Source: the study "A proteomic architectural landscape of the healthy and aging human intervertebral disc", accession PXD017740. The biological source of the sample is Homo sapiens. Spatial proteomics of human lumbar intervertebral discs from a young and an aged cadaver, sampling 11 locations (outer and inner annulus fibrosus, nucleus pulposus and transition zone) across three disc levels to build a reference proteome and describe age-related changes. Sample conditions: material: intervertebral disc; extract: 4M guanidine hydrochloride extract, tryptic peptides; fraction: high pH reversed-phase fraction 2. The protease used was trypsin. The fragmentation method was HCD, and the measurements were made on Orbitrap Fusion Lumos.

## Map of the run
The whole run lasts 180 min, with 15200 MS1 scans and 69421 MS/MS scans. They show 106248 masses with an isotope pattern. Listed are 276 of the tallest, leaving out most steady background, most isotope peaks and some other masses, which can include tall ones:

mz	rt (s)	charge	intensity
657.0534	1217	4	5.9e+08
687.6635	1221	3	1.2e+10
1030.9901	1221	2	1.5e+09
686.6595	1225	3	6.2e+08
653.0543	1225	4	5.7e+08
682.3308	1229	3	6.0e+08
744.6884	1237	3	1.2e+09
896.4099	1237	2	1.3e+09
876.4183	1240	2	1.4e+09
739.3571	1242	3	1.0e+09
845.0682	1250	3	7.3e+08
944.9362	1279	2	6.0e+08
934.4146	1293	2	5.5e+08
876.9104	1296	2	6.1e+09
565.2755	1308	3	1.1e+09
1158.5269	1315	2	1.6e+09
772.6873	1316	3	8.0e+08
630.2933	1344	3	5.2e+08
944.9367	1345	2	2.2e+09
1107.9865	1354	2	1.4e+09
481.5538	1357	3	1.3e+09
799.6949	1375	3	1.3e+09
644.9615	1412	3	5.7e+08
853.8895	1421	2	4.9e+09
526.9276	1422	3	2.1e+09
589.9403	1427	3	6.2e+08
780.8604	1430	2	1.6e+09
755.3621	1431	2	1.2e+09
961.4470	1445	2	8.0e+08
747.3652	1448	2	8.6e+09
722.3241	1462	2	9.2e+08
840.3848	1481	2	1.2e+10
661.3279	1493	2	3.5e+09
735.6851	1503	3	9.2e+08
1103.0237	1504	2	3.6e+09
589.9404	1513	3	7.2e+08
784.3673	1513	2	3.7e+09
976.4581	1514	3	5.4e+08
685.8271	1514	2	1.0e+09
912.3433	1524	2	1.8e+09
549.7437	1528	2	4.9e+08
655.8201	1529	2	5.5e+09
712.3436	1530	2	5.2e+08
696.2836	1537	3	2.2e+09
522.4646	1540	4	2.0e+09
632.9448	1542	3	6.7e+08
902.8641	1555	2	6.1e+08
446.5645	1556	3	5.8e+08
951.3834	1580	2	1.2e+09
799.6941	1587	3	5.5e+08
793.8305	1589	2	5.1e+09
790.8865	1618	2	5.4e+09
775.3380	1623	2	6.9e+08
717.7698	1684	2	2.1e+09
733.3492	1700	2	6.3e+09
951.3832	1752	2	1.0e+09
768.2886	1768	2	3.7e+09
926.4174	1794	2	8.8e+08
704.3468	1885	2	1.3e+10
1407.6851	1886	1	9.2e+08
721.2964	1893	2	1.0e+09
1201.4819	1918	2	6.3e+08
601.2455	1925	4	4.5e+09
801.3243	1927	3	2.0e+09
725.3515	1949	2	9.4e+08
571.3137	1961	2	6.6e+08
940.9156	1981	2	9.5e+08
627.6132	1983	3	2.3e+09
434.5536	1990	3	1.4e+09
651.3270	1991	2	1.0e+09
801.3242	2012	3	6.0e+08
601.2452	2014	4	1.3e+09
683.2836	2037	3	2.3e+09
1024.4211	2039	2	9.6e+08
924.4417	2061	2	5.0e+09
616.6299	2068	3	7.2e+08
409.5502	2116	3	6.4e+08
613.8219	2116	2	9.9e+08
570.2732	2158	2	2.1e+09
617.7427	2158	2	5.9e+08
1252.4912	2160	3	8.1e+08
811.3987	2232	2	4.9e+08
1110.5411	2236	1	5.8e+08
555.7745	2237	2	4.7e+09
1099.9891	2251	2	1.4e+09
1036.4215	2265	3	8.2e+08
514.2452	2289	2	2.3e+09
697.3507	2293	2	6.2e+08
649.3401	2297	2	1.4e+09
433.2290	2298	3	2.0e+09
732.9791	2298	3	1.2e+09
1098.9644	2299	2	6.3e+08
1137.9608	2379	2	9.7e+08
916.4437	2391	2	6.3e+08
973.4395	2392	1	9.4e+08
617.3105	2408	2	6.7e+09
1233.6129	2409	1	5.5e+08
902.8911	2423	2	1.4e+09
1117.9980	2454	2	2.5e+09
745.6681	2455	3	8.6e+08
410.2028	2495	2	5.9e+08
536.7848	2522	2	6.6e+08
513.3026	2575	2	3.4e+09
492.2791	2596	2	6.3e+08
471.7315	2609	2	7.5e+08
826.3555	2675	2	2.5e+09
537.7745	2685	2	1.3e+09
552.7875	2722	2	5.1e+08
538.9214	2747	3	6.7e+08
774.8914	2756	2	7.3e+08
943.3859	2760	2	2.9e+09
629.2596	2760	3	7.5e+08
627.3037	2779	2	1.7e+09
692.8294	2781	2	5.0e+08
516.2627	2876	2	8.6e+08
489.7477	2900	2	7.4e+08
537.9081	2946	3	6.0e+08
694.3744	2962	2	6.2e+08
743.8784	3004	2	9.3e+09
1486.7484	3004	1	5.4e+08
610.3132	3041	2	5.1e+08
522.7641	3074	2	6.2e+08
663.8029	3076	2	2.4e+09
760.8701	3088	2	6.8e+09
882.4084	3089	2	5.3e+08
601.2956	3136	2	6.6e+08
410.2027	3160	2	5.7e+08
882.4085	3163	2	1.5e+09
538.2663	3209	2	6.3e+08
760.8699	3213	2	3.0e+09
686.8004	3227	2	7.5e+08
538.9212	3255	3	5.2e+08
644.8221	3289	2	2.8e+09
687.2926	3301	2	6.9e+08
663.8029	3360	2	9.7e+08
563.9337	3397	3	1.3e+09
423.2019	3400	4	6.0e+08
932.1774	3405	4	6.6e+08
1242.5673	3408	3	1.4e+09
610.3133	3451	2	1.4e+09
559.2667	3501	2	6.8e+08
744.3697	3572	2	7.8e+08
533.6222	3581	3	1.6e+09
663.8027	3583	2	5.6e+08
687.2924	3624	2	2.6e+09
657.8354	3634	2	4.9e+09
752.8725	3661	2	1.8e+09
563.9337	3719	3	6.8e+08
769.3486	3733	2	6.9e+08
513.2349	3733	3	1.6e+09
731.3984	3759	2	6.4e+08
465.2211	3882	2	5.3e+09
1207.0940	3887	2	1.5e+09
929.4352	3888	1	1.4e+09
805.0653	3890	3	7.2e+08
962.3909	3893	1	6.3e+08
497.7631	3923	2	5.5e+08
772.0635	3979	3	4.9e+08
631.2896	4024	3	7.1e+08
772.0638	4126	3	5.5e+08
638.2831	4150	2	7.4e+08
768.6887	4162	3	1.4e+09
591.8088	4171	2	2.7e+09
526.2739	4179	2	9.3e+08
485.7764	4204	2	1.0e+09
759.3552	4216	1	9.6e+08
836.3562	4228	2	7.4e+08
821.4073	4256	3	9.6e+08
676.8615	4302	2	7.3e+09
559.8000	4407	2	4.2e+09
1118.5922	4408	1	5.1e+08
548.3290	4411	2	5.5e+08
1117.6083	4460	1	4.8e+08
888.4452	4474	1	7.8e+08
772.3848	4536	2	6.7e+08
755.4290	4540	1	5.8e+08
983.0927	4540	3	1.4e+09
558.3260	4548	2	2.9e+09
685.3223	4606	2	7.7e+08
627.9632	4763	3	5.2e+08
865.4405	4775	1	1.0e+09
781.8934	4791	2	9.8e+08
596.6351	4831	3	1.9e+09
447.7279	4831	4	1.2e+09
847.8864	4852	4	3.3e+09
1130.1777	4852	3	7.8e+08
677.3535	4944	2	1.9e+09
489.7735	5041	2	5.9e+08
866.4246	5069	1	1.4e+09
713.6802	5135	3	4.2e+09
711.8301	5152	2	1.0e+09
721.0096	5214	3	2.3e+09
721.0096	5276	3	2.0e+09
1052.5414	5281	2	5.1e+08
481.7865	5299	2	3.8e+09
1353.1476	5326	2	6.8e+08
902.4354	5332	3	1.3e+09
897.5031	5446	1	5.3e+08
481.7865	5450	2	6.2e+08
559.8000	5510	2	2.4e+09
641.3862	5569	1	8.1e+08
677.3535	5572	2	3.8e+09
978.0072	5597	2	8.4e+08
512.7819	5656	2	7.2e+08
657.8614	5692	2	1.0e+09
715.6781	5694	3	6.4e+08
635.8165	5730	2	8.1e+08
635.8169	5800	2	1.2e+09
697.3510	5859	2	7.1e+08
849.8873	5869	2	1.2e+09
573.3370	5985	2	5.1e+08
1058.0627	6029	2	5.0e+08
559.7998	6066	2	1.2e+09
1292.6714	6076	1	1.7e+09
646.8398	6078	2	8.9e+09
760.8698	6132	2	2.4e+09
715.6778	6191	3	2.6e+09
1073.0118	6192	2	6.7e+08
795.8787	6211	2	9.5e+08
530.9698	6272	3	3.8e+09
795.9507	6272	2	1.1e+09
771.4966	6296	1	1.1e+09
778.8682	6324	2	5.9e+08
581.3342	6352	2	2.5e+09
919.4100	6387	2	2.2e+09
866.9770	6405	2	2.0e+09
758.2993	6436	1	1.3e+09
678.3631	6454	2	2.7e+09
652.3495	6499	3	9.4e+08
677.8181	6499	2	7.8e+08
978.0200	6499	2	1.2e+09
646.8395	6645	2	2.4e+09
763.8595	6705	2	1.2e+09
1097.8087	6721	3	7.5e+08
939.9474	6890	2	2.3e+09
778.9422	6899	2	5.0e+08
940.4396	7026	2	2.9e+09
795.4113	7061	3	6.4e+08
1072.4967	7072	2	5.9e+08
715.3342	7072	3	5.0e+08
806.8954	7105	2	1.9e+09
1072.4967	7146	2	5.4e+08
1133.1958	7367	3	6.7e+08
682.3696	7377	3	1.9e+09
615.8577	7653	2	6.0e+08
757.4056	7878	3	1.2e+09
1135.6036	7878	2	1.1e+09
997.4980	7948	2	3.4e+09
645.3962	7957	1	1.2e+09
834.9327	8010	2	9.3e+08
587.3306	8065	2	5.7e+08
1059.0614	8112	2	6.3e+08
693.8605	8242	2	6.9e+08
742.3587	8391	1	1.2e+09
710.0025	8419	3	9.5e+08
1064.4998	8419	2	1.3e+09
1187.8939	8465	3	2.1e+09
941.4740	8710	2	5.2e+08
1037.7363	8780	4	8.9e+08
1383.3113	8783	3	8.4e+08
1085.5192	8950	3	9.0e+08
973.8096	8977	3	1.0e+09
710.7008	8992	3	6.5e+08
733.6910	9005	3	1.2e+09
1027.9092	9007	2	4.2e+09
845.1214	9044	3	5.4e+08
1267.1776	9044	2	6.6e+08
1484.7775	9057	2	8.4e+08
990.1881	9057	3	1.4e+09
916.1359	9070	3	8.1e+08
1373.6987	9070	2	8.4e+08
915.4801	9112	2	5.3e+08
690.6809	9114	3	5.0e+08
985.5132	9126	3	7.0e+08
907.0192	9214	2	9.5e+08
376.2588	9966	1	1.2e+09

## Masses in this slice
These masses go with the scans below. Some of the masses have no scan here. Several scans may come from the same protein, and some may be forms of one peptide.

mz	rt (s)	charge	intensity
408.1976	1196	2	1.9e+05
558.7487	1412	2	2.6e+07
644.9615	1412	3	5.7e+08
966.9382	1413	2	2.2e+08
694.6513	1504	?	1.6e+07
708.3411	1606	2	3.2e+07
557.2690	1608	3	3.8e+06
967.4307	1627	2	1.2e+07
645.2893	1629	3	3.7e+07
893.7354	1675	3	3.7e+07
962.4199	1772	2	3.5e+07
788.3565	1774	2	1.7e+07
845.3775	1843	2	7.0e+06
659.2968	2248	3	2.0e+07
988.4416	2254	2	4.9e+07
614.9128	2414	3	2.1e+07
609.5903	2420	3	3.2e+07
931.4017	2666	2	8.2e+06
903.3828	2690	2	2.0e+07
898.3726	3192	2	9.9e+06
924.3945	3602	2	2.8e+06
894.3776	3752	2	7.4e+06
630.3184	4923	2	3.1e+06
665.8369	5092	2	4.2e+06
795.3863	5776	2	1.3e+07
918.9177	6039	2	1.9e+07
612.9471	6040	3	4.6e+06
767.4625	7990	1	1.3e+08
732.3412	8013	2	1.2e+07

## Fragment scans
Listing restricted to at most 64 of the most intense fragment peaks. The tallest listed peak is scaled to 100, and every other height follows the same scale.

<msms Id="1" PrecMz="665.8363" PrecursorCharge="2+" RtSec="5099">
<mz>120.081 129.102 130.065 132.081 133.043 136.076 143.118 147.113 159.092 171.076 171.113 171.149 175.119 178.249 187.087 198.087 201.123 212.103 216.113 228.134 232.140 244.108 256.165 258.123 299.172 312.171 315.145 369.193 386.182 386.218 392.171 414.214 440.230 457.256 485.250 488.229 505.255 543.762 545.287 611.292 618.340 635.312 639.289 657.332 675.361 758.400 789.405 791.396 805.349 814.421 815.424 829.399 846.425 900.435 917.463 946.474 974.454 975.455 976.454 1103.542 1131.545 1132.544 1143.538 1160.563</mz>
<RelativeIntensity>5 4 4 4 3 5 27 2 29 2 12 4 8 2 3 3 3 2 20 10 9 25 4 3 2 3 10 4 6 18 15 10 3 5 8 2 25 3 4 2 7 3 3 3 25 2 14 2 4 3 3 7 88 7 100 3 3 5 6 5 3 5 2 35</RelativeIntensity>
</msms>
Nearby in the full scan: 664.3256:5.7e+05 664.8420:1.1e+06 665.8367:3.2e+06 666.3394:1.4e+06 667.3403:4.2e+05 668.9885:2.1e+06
Identified fragments: 175.119 [y1] | 232.140 [y2] | 392.171 [y3] | 505.255 [y4] | 618.340 [y5] | 675.361 [y6] | 789.405 [y7] | 846.425 [y8] | 917.463 [y9] | 1103.542 [y10] | 1160.563 [y11] | 171.113 [b2] | 228.134 [b3] | 414.214 [b4] | 485.250 [b5] | 488.229 [y4-NH3] | 829.399 [y8-NH3] | 900.435 [y9-NH3] | 543.762 [y10-NH3++] | 1143.538 [y11-NH3] | 639.289 [b7-NH3] | 143.118 [a2] | 386.218 [a4] | 457.256 [a5] | 216.113 [GW-CO internal] | 244.108 [GW internal] | 258.123 [WA internal] | 315.145 [GWA internal] | 133.043 [immonium C(cam)] | 159.092 [immonium W]
Rank 1: AVGWAGNGILC[Carbamidomethyl]GR (prob. 0.99)

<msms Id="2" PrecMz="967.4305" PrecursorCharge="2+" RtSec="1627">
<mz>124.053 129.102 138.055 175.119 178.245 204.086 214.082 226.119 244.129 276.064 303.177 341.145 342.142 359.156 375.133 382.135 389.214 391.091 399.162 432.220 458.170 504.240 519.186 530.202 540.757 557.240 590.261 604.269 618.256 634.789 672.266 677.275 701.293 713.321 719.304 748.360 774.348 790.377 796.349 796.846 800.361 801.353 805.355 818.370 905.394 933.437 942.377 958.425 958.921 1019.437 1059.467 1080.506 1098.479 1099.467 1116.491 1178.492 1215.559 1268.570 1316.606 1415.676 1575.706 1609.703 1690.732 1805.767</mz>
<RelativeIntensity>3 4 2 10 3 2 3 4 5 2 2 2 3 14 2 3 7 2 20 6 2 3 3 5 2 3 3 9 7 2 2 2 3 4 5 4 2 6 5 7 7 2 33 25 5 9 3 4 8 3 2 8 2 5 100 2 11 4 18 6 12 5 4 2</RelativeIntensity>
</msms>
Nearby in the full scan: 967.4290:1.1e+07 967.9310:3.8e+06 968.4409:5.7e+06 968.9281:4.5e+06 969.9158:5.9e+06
Identified fragments: 175.119 [y1] | 389.214 [y3] | 504.240 [y4] | 905.394 [y8] | 1019.437 [y9] | 1215.559 [y11] | 1316.606 [y12] | 1415.676 [y13] | 1575.706 [y14] | 1690.732 [y15] | 1805.767 [y16] | 244.129 [b2] | 359.156 [b3] | 519.186 [b4] | 618.256 [b5] | 719.304 [b6] | 818.370 [b7] | 1116.491 [b10] | 226.119 [b2-H2O] | 341.145 [b3-H2O] | 701.293 [b6-H2O] | 800.361 [b7-H2O] | 1098.479 [b10-H2O] | 1099.467 [b10-NH3] | 590.261 [a5] | 790.377 [a7] | 958.425 [parent-H2O++] | 958.921 [parent-NH3++] | 276.064 [N[Deamidated]C[Carbamidomethyl] internal] | 375.133 [N[Deamidated]C[Carbamidomethyl]V internal] | 391.091 [DN[Deamidated]C[Carbamidomethyl] internal]
Rank 1: KDN[Deamidated]C[Carbamidomethyl]VTVPNSGQEDVDR (prob. 0.99)

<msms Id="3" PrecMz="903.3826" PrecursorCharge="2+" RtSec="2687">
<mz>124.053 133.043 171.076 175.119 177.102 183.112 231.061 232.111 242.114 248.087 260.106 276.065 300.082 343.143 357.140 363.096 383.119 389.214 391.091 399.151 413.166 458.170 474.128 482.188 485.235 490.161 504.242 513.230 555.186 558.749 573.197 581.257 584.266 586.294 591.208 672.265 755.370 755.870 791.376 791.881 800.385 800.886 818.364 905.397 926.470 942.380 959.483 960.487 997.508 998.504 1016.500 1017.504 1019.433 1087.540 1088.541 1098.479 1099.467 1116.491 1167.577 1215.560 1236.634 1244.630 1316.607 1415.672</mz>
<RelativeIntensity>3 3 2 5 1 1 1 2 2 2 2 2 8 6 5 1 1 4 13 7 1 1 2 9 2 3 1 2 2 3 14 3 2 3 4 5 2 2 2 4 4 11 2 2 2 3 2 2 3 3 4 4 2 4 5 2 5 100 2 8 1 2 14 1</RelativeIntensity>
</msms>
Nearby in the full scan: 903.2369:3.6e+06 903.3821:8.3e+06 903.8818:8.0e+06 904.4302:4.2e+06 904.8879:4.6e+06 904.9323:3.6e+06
Against scan 2, this peptide measures about 128.10 Da lighter. Shared peaks include that scan's y1, y3, y4, y8, y9, y11, y12 and y13. Moved by the same mass: scan 2's b3 to 231.061 (b2 here), b4 to 391.091 (b3 here), b5 to 490.161 (b4 here), b6 to 591.208 (b5 here).
Identified fragments: 175.119 [y1] | 389.214 [y3] | 504.242 [y4] | 818.364 [y7] | 905.397 [y8] | 1019.433 [y9] | 1116.491 [y10] | 558.749 [y10++] | 1215.560 [y11] | 1316.607 [y12] | 1415.672 [y13] | 231.061 [b2] | 391.091 [b3] | 490.161 [b4] | 591.208 [b5] | 1098.479 [y10-H2O] | 1099.467 [y10-NH3] | 573.197 [b5-H2O] | 672.265 [b6-H2O] | 363.096 [a3] | 232.111 [C[Carbamidomethyl]V-CO internal] | 260.106 [C[Carbamidomethyl]V internal] | 276.065 [N[Deamidated]C[Carbamidomethyl] internal] | 133.043 [immonium C(cam)]
Rank 1: DN[Deamidated]C[Carbamidomethyl]VTVPNSGQEDVDR (prob. 0.98)

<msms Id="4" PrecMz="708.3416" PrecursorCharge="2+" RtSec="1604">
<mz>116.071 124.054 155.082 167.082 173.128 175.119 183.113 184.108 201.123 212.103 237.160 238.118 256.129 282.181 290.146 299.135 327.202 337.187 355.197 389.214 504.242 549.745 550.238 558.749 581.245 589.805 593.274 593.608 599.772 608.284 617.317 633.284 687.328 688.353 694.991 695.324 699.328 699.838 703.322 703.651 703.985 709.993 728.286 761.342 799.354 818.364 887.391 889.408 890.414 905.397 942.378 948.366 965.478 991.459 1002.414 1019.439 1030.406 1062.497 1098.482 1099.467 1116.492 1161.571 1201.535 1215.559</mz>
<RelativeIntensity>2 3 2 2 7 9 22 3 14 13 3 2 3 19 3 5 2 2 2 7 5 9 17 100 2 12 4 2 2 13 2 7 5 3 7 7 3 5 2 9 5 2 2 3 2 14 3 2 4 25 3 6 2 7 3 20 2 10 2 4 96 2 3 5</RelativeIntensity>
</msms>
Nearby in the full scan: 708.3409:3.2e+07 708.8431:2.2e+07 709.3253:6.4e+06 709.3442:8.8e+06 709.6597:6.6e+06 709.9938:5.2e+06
Against scan 3, the neutral mass is about 390.08 Da lighter. Recurring here: that scan's y3, y4, y7, y8, y9, y10, y10++ and y11. Moved by the same mass: scan 3's b5 to 201.123 (b2 here).
Identified fragments: 175.119 [y1] | 290.146 [y2] | 389.214 [y3] | 504.242 [y4] | 633.284 [y5] | 761.342 [y6] | 818.364 [y7] | 905.397 [y8] | 1019.439 [y9] | 1116.492 [y10] | 558.749 [y10++] | 1215.559 [y11] | 608.284 [y11++] | 201.123 [b2] | 887.391 [y8-H2O] | 1002.414 [y9-NH3] | 1098.482 [y10-H2O] | 1099.467 [y10-NH3] | 549.745 [y10-H2O++] | 550.238 [y10-NH3++] | 599.772 [y11-NH3++] | 183.113 [b2-H2O] | 282.181 [b3-H2O] | 173.128 [a2] | 184.108 [PN-CO internal] | 212.103 [PN internal] | 299.135 [PNS internal]
Rank 1: VTVPNSGQEDVDR (prob. 0.99)

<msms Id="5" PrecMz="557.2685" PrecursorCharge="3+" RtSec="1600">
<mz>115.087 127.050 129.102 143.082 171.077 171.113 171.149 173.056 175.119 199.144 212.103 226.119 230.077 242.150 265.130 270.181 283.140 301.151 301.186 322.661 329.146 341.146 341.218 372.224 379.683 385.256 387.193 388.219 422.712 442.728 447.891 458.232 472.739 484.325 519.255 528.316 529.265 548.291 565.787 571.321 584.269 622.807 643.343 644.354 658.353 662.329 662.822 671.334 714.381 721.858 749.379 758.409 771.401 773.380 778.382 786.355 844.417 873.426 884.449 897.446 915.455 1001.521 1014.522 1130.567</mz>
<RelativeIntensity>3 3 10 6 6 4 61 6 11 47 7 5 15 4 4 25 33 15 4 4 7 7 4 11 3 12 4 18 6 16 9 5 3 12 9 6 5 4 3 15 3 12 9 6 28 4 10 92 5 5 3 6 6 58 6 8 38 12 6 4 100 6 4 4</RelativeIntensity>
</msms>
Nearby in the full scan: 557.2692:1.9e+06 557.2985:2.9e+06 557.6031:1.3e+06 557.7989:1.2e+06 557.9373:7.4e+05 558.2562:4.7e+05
Identified fragments: 175.119 [y1] | 484.325 [y4] | 644.354 [y5] | 873.426 [y7] | 1001.521 [y8] | 1130.567 [y9] | 565.787 [y9++] | 622.807 [y10++] | 671.334 [y11++] | 749.379 [y13++] | 173.056 [b2] | 230.077 [b3] | 329.146 [b4] | 662.329 [y11-H2O++] | 662.822 [y11-NH3++] | 301.151 [a4] | 341.146 [PNE internal] | 584.269 [PNEKD internal]
Rank 1: GDGVPNEKDNC[Carbamidomethyl]PLVR (prob. 0.99)

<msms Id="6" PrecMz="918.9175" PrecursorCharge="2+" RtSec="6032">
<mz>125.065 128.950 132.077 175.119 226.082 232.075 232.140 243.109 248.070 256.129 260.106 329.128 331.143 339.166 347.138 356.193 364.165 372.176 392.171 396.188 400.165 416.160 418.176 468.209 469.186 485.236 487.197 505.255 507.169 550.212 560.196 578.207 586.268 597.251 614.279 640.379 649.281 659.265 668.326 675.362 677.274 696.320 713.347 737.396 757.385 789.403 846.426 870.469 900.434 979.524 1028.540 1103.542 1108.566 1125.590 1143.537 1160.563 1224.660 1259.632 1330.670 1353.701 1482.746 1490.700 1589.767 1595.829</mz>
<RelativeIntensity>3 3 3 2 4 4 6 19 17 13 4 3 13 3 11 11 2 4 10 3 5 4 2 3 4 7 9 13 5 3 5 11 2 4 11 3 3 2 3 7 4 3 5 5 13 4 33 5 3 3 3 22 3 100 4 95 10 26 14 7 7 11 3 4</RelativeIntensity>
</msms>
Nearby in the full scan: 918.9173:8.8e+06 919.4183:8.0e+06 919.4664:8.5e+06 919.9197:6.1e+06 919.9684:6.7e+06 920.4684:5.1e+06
Against scan 1, the neutral mass is about 506.16 Da heavier. Recurring here: that scan's y2, y3, y4, y6, y7, y8, y10 and y11. Shifted by that mass: scan 1's b2 to 677.274 (b6 here).
Identified fragments: 175.119 [y1] | 232.140 [y2] | 392.171 [y3] | 505.255 [y4] | 675.362 [y6] | 789.403 [y7] | 846.426 [y8] | 1103.542 [y10] | 1160.563 [y11] | 1259.632 [y12] | 1330.670 [y13] | 1490.700 [y14] | 1589.767 [y15] | 248.070 [b2] | 347.138 [b3] | 507.169 [b4] | 578.207 [b5] | 677.274 [b6] | 900.434 [y9-NH3] | 1143.537 [y11-NH3] | 329.128 [b3-H2O] | 560.196 [b5-H2O] | 659.265 [b6-H2O] | 550.212 [a5] | 649.281 [a6] | 232.075 [C[Carbamidomethyl]A internal] | 243.109 [AGN internal] | 260.106 [C[Carbamidomethyl]V internal] | 331.143 [VC[Carbamidomethyl]A internal]
Rank 1: SC[Carbamidomethyl]VC[Carbamidomethyl]AVGWAGNGILC[Carbamidomethyl]GR (prob. 0.99)

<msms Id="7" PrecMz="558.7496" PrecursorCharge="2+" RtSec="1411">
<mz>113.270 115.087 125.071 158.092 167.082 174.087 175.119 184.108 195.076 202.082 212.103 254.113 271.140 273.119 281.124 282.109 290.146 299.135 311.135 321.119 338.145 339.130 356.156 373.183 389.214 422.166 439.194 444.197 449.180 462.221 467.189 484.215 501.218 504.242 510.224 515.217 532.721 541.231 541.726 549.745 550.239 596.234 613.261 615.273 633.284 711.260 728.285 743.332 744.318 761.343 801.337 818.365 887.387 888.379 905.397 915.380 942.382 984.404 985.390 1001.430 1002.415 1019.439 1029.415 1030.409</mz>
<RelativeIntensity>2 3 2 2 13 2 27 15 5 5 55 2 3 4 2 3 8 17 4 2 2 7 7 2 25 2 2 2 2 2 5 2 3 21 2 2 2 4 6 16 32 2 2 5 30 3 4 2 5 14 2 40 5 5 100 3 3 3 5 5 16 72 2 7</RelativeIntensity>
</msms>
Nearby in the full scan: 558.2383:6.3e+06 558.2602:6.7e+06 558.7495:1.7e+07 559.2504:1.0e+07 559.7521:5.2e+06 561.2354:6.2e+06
Compared with scan 4, this peptide measures about 299.18 Da lighter. The peaks in common include scan 4's y2, y3, y4, y5, y6, y7, y8 and y9.
Identified fragments: 175.119 [y1] | 290.146 [y2] | 389.214 [y3] | 504.242 [y4] | 633.284 [y5] | 761.343 [y6] | 818.365 [y7] | 905.397 [y8] | 1019.439 [y9] | 510.224 [y9++] | 212.103 [b2] | 299.135 [b3] | 356.156 [b4] | 484.215 [b5] | 613.261 [b6] | 728.285 [b7] | 942.382 [b9] | 158.092 [y1-NH3] | 273.119 [y2-NH3] | 615.273 [y5-H2O] | 743.332 [y6-H2O] | 744.318 [y6-NH3] | 801.337 [y7-NH3] | 887.387 [y8-H2O] | 444.197 [y8-H2O++] | 1001.430 [y9-H2O] | 1002.415 [y9-NH3] | 501.218 [y9-H2O++] | 195.076 [b2-NH3] | 281.124 [b3-H2O] | 282.109 [b3-NH3] | 338.145 [b4-H2O] | 339.130 [b4-NH3] | 467.189 [b5-NH3] | 596.234 [b6-NH3] | 711.260 [b7-NH3] | 184.108 [a2] | 271.140 [a3] | 549.745 [parent-H2O++] | 550.239 [parent-NH3++] | 174.087 [NS-CO internal] | 202.082 [NS internal]
Rank 1: PNSGQEDVDR (prob. 0.99)

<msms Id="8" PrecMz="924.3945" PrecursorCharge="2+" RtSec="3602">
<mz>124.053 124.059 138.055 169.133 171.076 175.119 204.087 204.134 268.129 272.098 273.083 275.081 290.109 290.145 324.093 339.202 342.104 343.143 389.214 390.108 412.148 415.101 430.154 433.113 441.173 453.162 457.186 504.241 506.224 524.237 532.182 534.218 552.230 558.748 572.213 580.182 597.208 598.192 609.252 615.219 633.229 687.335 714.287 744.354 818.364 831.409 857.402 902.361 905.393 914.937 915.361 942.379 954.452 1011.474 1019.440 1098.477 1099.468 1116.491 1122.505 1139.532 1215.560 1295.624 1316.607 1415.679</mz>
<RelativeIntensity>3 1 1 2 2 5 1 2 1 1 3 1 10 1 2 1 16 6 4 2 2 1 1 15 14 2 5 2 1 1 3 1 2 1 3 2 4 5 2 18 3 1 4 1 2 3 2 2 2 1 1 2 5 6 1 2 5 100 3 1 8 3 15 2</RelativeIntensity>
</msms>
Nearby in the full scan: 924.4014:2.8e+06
Against scan 3, this peptide measures about 42.02 Da heavier. The peaks in common include that scan's y7, y8, y9, y10, y10++, y11, y12 and y13. Shifted by that mass: scan 3's b2 to 273.083, b3 to 433.113, b4 to 532.182, b5 to 633.229.
Identified fragments: 175.119 [y1] | 290.145 [y2] | 389.214 [y3] | 504.241 [y4] | 818.364 [y7] | 905.393 [y8] | 1019.440 [y9] | 1116.491 [y10] | 558.748 [y10++] | 1215.560 [y11] | 1316.607 [y12] | 1415.679 [y13] | 273.083 [b2] | 433.113 [b3] | 532.182 [b4] | 633.229 [b5] | 1098.477 [y10-H2O] | 1099.468 [y10-NH3] | 415.101 [b3-H2O] | 615.219 [b5-H2O] | 714.287 [b6-H2O] | 275.081 [NC[Carbamidomethyl] internal] | 430.154 [GQED internal]
Rank 1: [Carbamyl]-DNC[Carbamidomethyl]VTVPNSGQEDVDR (prob. 0.85)

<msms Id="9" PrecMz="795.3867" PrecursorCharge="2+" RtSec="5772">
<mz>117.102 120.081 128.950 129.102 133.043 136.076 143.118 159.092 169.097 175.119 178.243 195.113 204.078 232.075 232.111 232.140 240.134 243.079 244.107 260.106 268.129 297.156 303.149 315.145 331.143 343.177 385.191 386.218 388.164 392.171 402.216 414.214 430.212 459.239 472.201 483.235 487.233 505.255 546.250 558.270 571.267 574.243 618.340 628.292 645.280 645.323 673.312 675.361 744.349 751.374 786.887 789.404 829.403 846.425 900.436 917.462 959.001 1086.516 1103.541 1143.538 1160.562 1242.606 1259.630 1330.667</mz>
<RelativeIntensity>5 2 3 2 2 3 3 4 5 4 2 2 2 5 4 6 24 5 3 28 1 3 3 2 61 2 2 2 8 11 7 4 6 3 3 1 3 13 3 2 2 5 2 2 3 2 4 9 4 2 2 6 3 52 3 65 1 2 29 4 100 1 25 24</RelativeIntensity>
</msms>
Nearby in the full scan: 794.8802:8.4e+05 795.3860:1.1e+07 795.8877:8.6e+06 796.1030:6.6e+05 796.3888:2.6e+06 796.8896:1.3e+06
Compared with scan 6, the neutral mass is about 247.06 Da lighter. Recurring here: scan 6's y4, y6, y7, y8, y10, y11, y12 and y13. Moved by the same mass: scan 6's b4 to 260.106 (b2 here), b5 to 331.143 (b3 here), b6 to 430.212 (b4 here).
Identified fragments: 175.119 [y1] | 232.140 [y2] | 392.171 [y3] | 505.255 [y4] | 618.340 [y5] | 675.361 [y6] | 789.404 [y7] | 846.425 [y8] | 917.462 [y9] | 459.239 [y9++] | 1103.541 [y10] | 1160.562 [y11] | 1259.630 [y12] | 1330.667 [y13] | 260.106 [b2] | 331.143 [b3] | 430.212 [b4] | 487.233 [b5] | 673.312 [b6] | 744.349 [b7] | 829.403 [y8-NH3] | 900.436 [y9-NH3] | 1086.516 [y10-NH3] | 1143.538 [y11-NH3] | 1242.606 [y12-NH3] | 232.111 [a2] | 303.149 [a3] | 402.216 [a4] | 204.078 [C[Carbamidomethyl]A-CO internal] | 232.075 [C[Carbamidomethyl]A internal] | 244.107 [GW internal] | 315.145 [GWA internal] | 343.177 [VGW internal] | 388.164 [C[Carbamidomethyl]AVG internal] | 414.214 [AVGW internal] | 133.043 [immonium C(cam)] | 159.092 [immonium W]
Rank 1: VC[Carbamidomethyl]AVGWAGNGILC[Carbamidomethyl]GR (prob. 0.99)

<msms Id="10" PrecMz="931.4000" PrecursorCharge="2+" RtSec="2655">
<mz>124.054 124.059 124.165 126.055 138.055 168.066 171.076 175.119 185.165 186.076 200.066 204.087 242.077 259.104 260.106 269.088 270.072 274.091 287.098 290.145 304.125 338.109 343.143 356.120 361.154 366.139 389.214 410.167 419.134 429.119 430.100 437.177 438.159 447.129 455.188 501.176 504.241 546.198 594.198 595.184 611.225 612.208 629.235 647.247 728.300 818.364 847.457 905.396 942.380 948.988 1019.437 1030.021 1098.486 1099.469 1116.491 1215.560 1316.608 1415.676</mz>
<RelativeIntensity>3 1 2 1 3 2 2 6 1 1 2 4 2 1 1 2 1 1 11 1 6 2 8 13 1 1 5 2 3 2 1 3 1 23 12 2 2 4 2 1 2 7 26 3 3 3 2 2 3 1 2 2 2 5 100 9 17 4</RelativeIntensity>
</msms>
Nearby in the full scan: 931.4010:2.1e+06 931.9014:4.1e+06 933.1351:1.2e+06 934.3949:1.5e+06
Relative to scan 8, the neutral mass is about 14.01 Da heavier. Recurring here: that scan's y4, y7, y8, y9, y10, y11, y12 and y13. Moved by the same mass: that scan's b2 to 287.098, b3 to 447.129, b4 to 546.198, b5 to 647.247.
Identified fragments: 175.119 [y1] | 290.145 [y2] | 389.214 [y3] | 504.241 [y4] | 818.364 [y7] | 905.396 [y8] | 1019.437 [y9] | 1116.491 [y10] | 1215.560 [y11] | 1316.608 [y12] | 1415.676 [y13] | 287.098 [b2] | 447.129 [b3] | 546.198 [b4] | 647.247 [b5] | 1098.486 [y10-H2O] | 1099.469 [y10-NH3] | 269.088 [b2-H2O] | 270.072 [b2-NH3] | 429.119 [b3-H2O] | 430.100 [b3-NH3] | 629.235 [b5-H2O] | 728.300 [b6-H2O] | 259.104 [a2] | 419.134 [a3] | 260.106 [C[Carbamidomethyl]V internal] | 343.143 [C[Carbamidomethyl]VT-H2O internal] | 361.154 [C[Carbamidomethyl]VT internal]
Rank 1: [Carbamidomethyl]-DNC[Carbamidomethyl]VTVPNSGQEDVDR (prob. 0.65); or D[Carbamidomethyl]NC[Carbamidomethyl]VTVPNSGQEDVDR (prob. 0.05)

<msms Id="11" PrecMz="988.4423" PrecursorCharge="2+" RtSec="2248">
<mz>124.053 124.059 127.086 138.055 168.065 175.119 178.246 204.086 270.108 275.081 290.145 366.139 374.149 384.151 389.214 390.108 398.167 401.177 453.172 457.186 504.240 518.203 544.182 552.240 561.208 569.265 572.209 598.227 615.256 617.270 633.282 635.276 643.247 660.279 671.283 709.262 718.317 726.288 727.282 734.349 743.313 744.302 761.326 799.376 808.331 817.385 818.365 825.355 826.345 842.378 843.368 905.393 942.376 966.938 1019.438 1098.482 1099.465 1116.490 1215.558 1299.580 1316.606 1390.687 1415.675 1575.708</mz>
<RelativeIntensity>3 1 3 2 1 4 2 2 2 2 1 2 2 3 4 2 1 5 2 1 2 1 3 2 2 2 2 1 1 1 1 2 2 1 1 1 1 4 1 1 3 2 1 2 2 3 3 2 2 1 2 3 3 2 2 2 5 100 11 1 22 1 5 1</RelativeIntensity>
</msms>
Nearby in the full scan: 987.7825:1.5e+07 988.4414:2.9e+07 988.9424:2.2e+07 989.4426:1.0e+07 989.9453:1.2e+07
Compared with scan 8, the neutral mass is about 128.10 Da heavier. Shared peaks include scan 8's y3, y4, y7, y8, y9, y10, y12 and y13. Moved by the same mass: that scan's b2 to 401.177 (b3 here), b3 to 561.208 (b4 here), b4 to 660.279 (b5 here), b5 to 761.326 (b6 here).
Identified fragments: 175.119 [y1] | 290.145 [y2] | 389.214 [y3] | 504.240 [y4] | 633.282 [y5] | 818.365 [y7] | 905.393 [y8] | 1019.438 [y9] | 1116.490 [y10] | 1316.606 [y12] | 1415.675 [y13] | 1575.708 [y14] | 401.177 [b3] | 561.208 [b4] | 660.279 [b5] | 761.326 [b6] | 1098.482 [y10-H2O] | 1099.465 [y10-NH3] | 1299.580 [y12-NH3] | 270.108 [b2-NH3] | 384.151 [b3-NH3] | 544.182 [b4-NH3] | 643.247 [b5-NH3] | 743.313 [b6-H2O] | 744.302 [b6-NH3] | 842.378 [b7-H2O] | 843.368 [b7-NH3] | 275.081 [NC[Carbamidomethyl] internal] | 374.149 [NC[Carbamidomethyl]V internal] | 390.108 [DNC[Carbamidomethyl] internal]
Rank 1: [Carbamyl]-KDNC[Carbamidomethyl]VTVPNSGQEDVDR (prob. 0.60); or K[Carbamyl]DNC[Carbamidomethyl]VTVPNSGQEDVDR (prob. 0.30)

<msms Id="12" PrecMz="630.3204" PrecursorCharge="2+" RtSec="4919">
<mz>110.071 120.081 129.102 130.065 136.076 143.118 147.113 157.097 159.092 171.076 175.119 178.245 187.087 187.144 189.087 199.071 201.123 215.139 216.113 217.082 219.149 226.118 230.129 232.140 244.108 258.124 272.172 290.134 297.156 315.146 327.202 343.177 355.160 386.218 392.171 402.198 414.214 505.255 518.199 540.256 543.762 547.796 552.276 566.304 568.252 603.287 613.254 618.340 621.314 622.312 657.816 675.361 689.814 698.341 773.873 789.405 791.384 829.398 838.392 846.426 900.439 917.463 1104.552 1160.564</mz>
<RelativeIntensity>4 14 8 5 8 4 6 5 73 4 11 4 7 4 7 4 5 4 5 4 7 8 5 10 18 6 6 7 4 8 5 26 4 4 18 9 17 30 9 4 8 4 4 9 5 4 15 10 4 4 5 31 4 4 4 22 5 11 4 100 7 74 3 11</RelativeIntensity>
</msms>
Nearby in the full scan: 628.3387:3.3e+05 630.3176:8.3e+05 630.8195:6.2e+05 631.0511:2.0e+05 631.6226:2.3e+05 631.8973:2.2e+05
Against scan 1, the neutral mass is about 71.03 Da lighter. The peaks in common include that scan's y3, y4, y5, y6, y7, y8, y9 and y11. Moved by the same mass: that scan's b3 to 157.097 (b2 here), b4 to 343.177 (b3 here), b5 to 414.214 (b4 here).
Identified fragments: 175.119 [y1] | 232.140 [y2] | 392.171 [y3] | 505.255 [y4] | 618.340 [y5] | 675.361 [y6] | 789.405 [y7] | 846.426 [y8] | 917.463 [y9] | 552.276 [y10++] | 1160.564 [y11] | 157.097 [b2] | 343.177 [b3] | 414.214 [b4] | 829.398 [y8-NH3] | 900.439 [y9-NH3] | 543.762 [y10-NH3++] | 568.252 [b6-NH3] | 129.102 [a2] | 386.218 [a4] | 621.314 [parent-H2O++] | 216.113 [GW-CO internal] | 230.129 [WA-CO internal] | 244.108 [GW internal] | 258.124 [WA internal] | 315.146 [GWA internal] | 159.092 [immonium W]
Rank 1: VGWAGNGILC[Carbamidomethyl]GR (prob. 0.99)

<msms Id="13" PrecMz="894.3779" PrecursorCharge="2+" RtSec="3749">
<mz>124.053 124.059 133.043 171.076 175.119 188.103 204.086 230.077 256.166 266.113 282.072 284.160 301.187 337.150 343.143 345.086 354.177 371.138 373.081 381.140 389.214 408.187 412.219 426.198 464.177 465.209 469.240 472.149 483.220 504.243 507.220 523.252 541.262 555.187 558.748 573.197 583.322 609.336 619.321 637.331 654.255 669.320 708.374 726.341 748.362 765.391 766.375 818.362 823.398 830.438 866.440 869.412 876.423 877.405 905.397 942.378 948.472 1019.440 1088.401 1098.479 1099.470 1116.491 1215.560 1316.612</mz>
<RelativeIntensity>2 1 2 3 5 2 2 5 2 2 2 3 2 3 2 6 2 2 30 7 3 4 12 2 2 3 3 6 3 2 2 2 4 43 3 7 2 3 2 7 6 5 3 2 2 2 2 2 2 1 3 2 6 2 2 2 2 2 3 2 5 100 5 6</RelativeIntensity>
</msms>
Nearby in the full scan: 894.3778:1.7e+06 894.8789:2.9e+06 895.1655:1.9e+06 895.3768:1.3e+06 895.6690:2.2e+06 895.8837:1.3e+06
Relative to scan 3, this peptide measures about 18.01 Da lighter. The peaks in common include scan 3's y4, y7, y8, y9, y10, y10++, y11 and y12. Shifted by that mass: that scan's b3 to 373.081, b4 to 472.149, b5 to 573.197.
Identified fragments: 175.119 [y1] | 389.214 [y3] | 504.243 [y4] | 818.362 [y7] | 905.397 [y8] | 1019.440 [y9] | 1116.491 [y10] | 558.748 [y10++] | 1215.560 [y11] | 1316.612 [y12] | 373.081 [b3] | 472.149 [b4] | 573.197 [b5] | 1098.479 [y10-H2O] | 1099.470 [y10-NH3] | 555.187 [b5-H2O] | 654.255 [b6-H2O] | 345.086 [a3] | 412.219 [TVPN internal] | 133.043 [immonium C(cam)]
Rank 1: DN[Ammonia-loss]C[Carbamidomethyl]VTVPNSGQEDVDR (prob. 0.70)

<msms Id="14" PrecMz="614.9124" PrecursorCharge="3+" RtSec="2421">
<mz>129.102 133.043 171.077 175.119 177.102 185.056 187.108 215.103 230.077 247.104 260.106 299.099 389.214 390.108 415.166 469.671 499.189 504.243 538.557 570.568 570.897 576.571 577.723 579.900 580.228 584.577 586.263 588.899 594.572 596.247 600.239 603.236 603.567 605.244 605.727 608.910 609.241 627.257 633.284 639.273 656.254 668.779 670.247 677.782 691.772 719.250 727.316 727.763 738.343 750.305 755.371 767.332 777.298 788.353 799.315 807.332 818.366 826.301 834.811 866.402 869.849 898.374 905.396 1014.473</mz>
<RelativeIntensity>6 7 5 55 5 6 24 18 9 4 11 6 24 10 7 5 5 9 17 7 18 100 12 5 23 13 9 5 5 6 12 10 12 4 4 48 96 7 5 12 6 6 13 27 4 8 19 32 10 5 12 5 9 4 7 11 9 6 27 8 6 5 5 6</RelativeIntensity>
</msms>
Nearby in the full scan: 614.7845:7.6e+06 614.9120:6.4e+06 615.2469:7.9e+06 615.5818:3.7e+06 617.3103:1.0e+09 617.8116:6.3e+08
Identified fragments: no ion series assigned
Rank 1: unknown

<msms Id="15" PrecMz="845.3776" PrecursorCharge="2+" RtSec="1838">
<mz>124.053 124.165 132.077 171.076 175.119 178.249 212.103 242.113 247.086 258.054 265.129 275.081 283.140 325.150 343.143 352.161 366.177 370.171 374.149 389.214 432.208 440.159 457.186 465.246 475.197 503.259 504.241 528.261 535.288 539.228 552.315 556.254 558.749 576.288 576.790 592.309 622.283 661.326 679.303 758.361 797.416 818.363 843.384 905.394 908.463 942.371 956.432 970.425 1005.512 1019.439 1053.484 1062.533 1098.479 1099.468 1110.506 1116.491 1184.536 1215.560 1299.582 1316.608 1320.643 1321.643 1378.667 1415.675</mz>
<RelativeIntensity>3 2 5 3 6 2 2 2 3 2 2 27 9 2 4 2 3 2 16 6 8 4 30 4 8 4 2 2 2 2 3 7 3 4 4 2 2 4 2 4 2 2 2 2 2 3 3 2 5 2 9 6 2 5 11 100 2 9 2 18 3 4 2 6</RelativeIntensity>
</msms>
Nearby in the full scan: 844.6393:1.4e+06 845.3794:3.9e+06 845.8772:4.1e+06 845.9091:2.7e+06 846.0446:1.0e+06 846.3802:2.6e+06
Compared with scan 4, the neutral mass is about 274.07 Da heavier. Recurring here: that scan's y3, y4, y7, y8, y9, y10, y10++ and y11. Moved by the same mass: scan 4's b2 to 475.197 (b4 here).
Identified fragments: 175.119 [y1] | 389.214 [y3] | 504.241 [y4] | 818.363 [y7] | 905.394 [y8] | 1019.439 [y9] | 1116.491 [y10] | 558.749 [y10++] | 1215.560 [y11] | 1316.608 [y12] | 1415.675 [y13] | 275.081 [b2] | 374.149 [b3] | 475.197 [b4] | 1098.479 [y10-H2O] | 1099.468 [y10-NH3] | 1299.582 [y12-NH3] | 258.054 [b2-NH3] | 457.186 [b4-H2O] | 556.254 [b5-H2O] | 247.086 [a2] | 212.103 [PN internal]
Rank 1: NC[Carbamidomethyl]VTVPNSGQEDVDR (prob. 0.99)

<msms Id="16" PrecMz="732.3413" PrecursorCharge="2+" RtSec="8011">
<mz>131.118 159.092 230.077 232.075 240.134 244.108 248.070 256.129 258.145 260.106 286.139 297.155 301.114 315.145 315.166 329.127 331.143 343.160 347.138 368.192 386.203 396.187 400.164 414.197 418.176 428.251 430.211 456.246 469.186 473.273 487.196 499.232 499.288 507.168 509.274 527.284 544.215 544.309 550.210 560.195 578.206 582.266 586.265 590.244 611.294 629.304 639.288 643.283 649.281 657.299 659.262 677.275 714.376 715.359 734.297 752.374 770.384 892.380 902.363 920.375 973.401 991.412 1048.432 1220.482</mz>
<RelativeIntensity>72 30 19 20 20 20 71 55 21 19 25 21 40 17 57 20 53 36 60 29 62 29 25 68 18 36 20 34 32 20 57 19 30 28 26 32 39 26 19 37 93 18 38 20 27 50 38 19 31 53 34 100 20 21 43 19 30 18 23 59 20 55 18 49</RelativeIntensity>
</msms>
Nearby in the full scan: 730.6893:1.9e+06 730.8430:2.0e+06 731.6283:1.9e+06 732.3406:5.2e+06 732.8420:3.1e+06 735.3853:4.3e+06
Compared with scan 6, this peptide measures about 373.15 Da lighter. The peaks in common include scan 6's b2, b3, b4, b5 and b6. Shifted by that mass: that scan's y8 to 473.273 (y5 here).
Identified fragments: 473.273 [y5] | 544.309 [y6] | 248.070 [b2] | 347.138 [b3] | 507.168 [b4] | 578.206 [b5] | 677.275 [b6] | 734.297 [b7] | 920.375 [b8] | 991.412 [b9] | 1048.432 [b10] | 456.246 [y5-NH3] | 527.284 [y6-NH3] | 770.384 [y8-NH3] | 329.127 [b3-H2O] | 560.195 [b5-H2O] | 659.262 [b6-H2O] | 902.363 [b8-H2O] | 973.401 [b9-H2O] | 550.210 [a5] | 649.281 [a6] | 892.380 [a8] | 315.145 [GWA internal] | 331.143 [VC[Carbamidomethyl]A internal] | 430.211 [VC[Carbamidomethyl]AV internal] | 159.092 [immonium W]
Rank 1: SC[Carbamidomethyl]VC[Carbamidomethyl]AVGWAGNGIL (prob. 0.99)

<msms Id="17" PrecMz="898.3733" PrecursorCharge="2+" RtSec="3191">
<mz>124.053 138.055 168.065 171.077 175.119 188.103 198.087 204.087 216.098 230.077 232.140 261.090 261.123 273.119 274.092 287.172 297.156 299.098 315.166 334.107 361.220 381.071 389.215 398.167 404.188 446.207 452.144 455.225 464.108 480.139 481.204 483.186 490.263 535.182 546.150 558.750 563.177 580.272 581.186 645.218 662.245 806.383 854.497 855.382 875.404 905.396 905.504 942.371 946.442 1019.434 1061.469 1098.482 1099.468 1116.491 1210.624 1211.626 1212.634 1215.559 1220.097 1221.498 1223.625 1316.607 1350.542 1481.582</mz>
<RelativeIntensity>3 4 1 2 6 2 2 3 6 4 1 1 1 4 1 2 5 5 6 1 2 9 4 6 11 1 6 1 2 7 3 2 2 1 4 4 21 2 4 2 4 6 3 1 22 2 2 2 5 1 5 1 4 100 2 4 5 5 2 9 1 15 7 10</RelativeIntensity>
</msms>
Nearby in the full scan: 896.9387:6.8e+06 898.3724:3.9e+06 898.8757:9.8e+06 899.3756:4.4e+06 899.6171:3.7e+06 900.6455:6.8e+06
Compared with scan 3, the neutral mass is about 10.02 Da lighter. The peaks in common include that scan's y1, y3, y8, y9, y10, y10++, y11 and y12. Moved by the same mass: scan 3's b3 to 381.071, b4 to 480.139, b5 to 581.186.
Identified fragments: 175.119 [y1] | 389.215 [y3] | 905.396 [y8] | 1019.434 [y9] | 1116.491 [y10] | 558.750 [y10++] | 1215.559 [y11] | 1316.607 [y12] | 230.077 [b2] | 381.071 [b3] | 480.139 [b4] | 581.186 [b5] | 273.119 [y2-NH3] | 1098.482 [y10-H2O] | 1099.468 [y10-NH3] | 563.177 [b5-H2O] | 662.245 [b6-H2O] | 452.144 [a4]
Rank 1: DNC[Trioxidation]VTVPNSGQEDVDR (prob. 0.90)

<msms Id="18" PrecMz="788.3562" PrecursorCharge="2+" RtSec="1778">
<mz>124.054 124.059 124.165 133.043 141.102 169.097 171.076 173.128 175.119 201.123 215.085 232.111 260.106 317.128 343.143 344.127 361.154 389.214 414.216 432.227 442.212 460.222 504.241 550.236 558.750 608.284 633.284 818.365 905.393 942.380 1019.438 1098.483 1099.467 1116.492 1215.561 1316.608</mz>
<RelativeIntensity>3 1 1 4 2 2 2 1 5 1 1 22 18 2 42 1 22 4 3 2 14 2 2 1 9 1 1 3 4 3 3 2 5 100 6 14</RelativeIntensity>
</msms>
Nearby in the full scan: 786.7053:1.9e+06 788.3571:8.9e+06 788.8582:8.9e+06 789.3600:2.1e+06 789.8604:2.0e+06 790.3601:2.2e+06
Compared with scan 15, this peptide measures about 114.04 Da lighter. The peaks in common include scan 15's y4, y7, y8, y9, y10, y10++, y11 and y12. Shifted by that mass: that scan's b3 to 260.106 (b2 here), b4 to 361.154 (b3 here).
Identified fragments: 175.119 [y1] | 389.214 [y3] | 504.241 [y4] | 633.284 [y5] | 818.365 [y7] | 905.393 [y8] | 1019.438 [y9] | 1116.492 [y10] | 558.750 [y10++] | 1215.561 [y11] | 608.284 [y11++] | 1316.608 [y12] | 260.106 [b2] | 361.154 [b3] | 460.222 [b4] | 1098.483 [y10-H2O] | 1099.467 [y10-NH3] | 550.236 [y10-NH3++] | 343.143 [b3-H2O] | 442.212 [b4-H2O] | 133.043 [a1] | 232.111 [a2] | 432.227 [a4] | 173.128 [VT-CO internal] | 201.123 [VT internal]
Rank 1: C[Carbamidomethyl]VTVPNSGQEDVDR (prob. 0.99)

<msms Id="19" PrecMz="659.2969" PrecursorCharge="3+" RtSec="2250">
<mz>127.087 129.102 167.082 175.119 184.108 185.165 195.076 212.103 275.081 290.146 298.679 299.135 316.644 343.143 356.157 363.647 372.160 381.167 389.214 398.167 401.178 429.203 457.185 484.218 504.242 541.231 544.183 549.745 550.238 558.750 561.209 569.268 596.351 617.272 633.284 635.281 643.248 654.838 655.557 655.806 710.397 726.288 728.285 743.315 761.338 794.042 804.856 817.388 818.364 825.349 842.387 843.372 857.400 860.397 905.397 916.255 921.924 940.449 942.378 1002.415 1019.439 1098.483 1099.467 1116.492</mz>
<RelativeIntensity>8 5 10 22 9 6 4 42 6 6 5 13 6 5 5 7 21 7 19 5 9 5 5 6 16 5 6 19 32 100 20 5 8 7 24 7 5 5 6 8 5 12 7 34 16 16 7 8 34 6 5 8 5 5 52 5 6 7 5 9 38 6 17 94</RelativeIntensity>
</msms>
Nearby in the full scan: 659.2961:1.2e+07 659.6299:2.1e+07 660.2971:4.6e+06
Identified fragments: 175.119 [y1] | 290.146 [y2] | 389.214 [y3] | 504.242 [y4] | 633.284 [y5] | 818.364 [y7] | 905.397 [y8] | 1019.439 [y9] | 1116.492 [y10] | 558.750 [y10++] | 401.178 [b3] | 561.209 [b4] | 381.167 [b6++] | 860.397 [b7] | 1002.415 [y9-NH3] | 1098.483 [y10-H2O] | 1099.467 [y10-NH3] | 549.745 [y10-H2O++] | 550.238 [y10-NH3++] | 544.183 [b4-NH3] | 643.248 [b5-NH3] | 743.315 [b6-H2O] | 372.160 [b6-H2O++] | 842.387 [b7-H2O] | 843.372 [b7-NH3] | 184.108 [PN-CO internal] | 212.103 [PN internal] | 275.081 [NC[Carbamidomethyl] internal] | 299.135 [PNS internal] | 356.157 [PNSG internal] | 484.218 [PNSGQ internal]
Rank 1: K[Carbamyl]DNC[Carbamidomethyl]VTVPNSGQEDVDR (prob. 0.45); or [Carbamyl]-KDNC[Carbamidomethyl]VTVPNSGQEDVDR (prob. 0.45)

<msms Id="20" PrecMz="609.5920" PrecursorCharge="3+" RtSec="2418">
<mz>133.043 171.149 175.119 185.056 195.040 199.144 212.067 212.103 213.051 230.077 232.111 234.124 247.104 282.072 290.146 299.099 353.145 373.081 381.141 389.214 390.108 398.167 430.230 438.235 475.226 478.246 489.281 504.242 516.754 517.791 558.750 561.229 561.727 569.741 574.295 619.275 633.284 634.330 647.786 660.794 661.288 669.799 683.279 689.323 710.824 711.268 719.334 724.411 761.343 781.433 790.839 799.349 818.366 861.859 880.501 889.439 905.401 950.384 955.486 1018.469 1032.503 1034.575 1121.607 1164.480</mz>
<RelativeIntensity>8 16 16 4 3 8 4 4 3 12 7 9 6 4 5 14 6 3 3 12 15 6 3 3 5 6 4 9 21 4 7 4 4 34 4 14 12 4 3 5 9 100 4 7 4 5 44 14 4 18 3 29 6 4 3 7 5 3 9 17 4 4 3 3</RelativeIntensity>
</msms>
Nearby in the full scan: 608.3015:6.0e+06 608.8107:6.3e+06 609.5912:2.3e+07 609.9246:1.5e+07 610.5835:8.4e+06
Identified fragments: no ion series assigned
Rank 1: not identified

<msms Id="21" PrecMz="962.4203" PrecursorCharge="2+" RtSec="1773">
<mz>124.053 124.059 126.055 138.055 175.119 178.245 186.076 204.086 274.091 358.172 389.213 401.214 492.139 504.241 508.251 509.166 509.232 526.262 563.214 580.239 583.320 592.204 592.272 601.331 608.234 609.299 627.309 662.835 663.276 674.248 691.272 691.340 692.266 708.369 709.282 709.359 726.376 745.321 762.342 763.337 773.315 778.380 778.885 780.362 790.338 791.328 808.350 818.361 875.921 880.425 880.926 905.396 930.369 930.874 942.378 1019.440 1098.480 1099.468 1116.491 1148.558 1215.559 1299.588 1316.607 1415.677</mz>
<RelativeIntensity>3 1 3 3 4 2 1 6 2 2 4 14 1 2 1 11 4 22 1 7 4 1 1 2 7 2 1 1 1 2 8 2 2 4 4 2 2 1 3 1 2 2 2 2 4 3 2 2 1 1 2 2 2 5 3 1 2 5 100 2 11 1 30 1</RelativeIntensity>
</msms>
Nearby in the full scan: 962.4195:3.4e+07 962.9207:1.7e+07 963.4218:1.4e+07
Compared with scan 17, the neutral mass is about 128.09 Da heavier. Shared peaks include scan 17's y1, y3, y10, y11 and y12. Shifted by that mass: that scan's b2 to 358.172 (b3 here), b3 to 509.166 (b4 here), b4 to 608.234 (b5 here), b5 to 709.282 (b6 here).
Identified fragments: 175.119 [y1] | 389.213 [y3] | 504.241 [y4] | 818.361 [y7] | 1116.491 [y10] | 1215.559 [y11] | 1316.607 [y12] | 1415.677 [y13] | 358.172 [b3] | 509.166 [b4] | 608.234 [b5] | 709.282 [b6] | 808.350 [b7] | 905.396 [b8] | 1019.440 [b9] | 1098.480 [y10-H2O] | 1099.468 [y10-NH3] | 1299.588 [y12-NH3] | 492.139 [b4-NH3] | 691.272 [b6-H2O] | 790.338 [b7-H2O] | 791.328 [b7-NH3] | 580.239 [a5]
Rank 1: KDNC[Trioxidation]VTVPNSGQEDVDR (prob. 0.90)

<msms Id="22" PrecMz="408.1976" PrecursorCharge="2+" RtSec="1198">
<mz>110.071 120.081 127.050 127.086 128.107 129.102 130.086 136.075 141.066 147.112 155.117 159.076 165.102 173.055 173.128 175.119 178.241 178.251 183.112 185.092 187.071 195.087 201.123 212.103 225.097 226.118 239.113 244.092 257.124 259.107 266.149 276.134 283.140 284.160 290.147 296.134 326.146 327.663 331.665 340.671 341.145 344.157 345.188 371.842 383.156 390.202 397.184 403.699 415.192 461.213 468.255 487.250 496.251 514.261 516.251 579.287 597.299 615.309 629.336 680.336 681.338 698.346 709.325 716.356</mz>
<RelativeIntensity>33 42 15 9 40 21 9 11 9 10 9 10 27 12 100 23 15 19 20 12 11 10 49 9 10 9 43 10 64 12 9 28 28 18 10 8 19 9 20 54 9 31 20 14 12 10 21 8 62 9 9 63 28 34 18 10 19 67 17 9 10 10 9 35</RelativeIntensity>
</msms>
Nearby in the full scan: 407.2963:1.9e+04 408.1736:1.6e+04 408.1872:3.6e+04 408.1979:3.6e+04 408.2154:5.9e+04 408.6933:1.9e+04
Identified fragments: 147.112 [y1] | 390.202 [y3] | 487.250 [y4] | 173.055 [b2] | 129.102 [y1-H2O] | 130.086 [y1-NH3]
Rank 1: GDGVPNEK (prob. 0.50)

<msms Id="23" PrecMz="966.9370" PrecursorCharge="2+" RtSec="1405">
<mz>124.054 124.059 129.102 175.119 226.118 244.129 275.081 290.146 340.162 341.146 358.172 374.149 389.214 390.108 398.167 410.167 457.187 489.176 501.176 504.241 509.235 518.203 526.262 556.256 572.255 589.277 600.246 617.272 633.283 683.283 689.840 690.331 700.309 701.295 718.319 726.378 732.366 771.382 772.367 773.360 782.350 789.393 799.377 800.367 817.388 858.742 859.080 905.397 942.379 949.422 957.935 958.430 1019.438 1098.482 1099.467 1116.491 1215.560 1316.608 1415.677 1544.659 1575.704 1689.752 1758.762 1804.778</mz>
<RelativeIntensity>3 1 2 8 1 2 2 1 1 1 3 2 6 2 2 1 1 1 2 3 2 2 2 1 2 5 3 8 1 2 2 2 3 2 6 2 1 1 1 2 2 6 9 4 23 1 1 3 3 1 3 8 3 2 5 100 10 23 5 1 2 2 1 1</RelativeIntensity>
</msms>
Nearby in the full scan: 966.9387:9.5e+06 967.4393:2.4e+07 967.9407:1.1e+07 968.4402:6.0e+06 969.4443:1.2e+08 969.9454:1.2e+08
Compared with scan 2, this peptide measures about 0.99 Da lighter. The peaks in common include scan 2's y3, y4, y8, y9, y11, y12, y13 and y14. Moved by the same mass: that scan's b3 to 358.172, b4 to 518.203, b5 to 617.272, b6 to 718.319, b7 to 817.388.
Identified fragments: 175.119 [y1] | 290.146 [y2] | 389.214 [y3] | 504.241 [y4] | 633.283 [y5] | 905.397 [y8] | 1019.438 [y9] | 1116.491 [y10] | 1215.560 [y11] | 1316.608 [y12] | 1415.677 [y13] | 1575.704 [y14] | 1689.752 [y15] | 1804.778 [y16] | 244.129 [b2] | 358.172 [b3] | 518.203 [b4] | 617.272 [b5] | 718.319 [b6] | 817.388 [b7] | 1544.659 [b14] | 1758.762 [b16] | 1099.467 [y10-NH3] | 226.118 [b2-H2O] | 340.162 [b3-H2O] | 341.146 [b3-NH3] | 501.176 [b4-NH3] | 600.246 [b5-NH3] | 700.309 [b6-H2O] | 701.295 [b6-NH3] | 799.377 [b7-H2O] | 800.367 [b7-NH3] | 1098.482 [b10-NH3] | 589.277 [a5] | 789.393 [a7] | 957.935 [parent-H2O++] | 958.430 [parent-NH3++] | 275.081 [NC[Carbamidomethyl] internal] | 374.149 [NC[Carbamidomethyl]V internal] | 390.108 [DNC[Carbamidomethyl] internal] | 489.176 [DNC[Carbamidomethyl]V internal]
Rank 1: KDNC[Carbamidomethyl]VTVPNSGQEDVDR (prob. 0.99)

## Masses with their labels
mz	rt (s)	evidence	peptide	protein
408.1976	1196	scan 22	GDGVPNEK (uncertain)	COMP, if the peptide is right
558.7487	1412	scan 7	PNSGQEDVDR	COMP
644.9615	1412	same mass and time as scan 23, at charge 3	KDNC[Carbamidomethyl]VTVPNSGQEDVDR	COMP
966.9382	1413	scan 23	KDNC[Carbamidomethyl]VTVPNSGQEDVDR	COMP
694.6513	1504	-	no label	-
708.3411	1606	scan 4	VTVPNSGQEDVDR	COMP
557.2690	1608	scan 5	GDGVPNEKDNC[Carbamidomethyl]PLVR	COMP
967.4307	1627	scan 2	KDN[Deamidated]C[Carbamidomethyl]VTVPNSGQEDVDR	COMP
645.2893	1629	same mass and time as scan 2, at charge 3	KDN[Deamidated]C[Carbamidomethyl]VTVPNSGQEDVDR	COMP
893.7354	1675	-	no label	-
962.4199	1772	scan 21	KDNC[Trioxidation]VTVPNSGQEDVDR	COMP
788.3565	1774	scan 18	C[Carbamidomethyl]VTVPNSGQEDVDR	COMP
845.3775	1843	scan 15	NC[Carbamidomethyl]VTVPNSGQEDVDR	COMP
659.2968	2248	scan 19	K[Carbamyl]DNC[Carbamidomethyl]VTVPNSGQEDVDR (site uncertain)	COMP
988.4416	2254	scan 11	[Carbamyl]-KDNC[Carbamidomethyl]VTVPNSGQEDVDR (site uncertain)	COMP
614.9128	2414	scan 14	no label	-
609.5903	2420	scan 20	no label	-
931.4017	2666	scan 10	[Carbamidomethyl]-DNC[Carbamidomethyl]VTVPNSGQEDVDR (uncertain)	COMP, if the peptide is right
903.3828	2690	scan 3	DN[Deamidated]C[Carbamidomethyl]VTVPNSGQEDVDR	COMP
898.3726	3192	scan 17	DNC[Trioxidation]VTVPNSGQEDVDR	COMP
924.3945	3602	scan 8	[Carbamyl]-DNC[Carbamidomethyl]VTVPNSGQEDVDR	COMP
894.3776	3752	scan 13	DN[Ammonia-loss]C[Carbamidomethyl]VTVPNSGQEDVDR (uncertain)	COMP, if the peptide is right
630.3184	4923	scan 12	VGWAGNGILC[Carbamidomethyl]GR	COMP
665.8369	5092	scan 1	AVGWAGNGILC[Carbamidomethyl]GR	COMP
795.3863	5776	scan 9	VC[Carbamidomethyl]AVGWAGNGILC[Carbamidomethyl]GR	COMP
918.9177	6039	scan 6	SC[Carbamidomethyl]VC[Carbamidomethyl]AVGWAGNGILC[Carbamidomethyl]GR	COMP
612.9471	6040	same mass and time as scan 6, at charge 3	SC[Carbamidomethyl]VC[Carbamidomethyl]AVGWAGNGILC[Carbamidomethyl]GR	COMP
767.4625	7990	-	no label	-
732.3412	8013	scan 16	SC[Carbamidomethyl]VC[Carbamidomethyl]AVGWAGNGIL	COMP

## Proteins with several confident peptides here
- Scans 1, 2, 3, 4, 5, 6, 7, 8, 9, 11, 12, 15, 16, 17, 18, 19, 21 and 23: 12 peptides of Cartilage oligomeric matrix protein (COMP, P49747). These scans cover residues 252-268, 289-305 and 318-332 of its 757 residues. Scans 10, 13 and 22 may belong here too.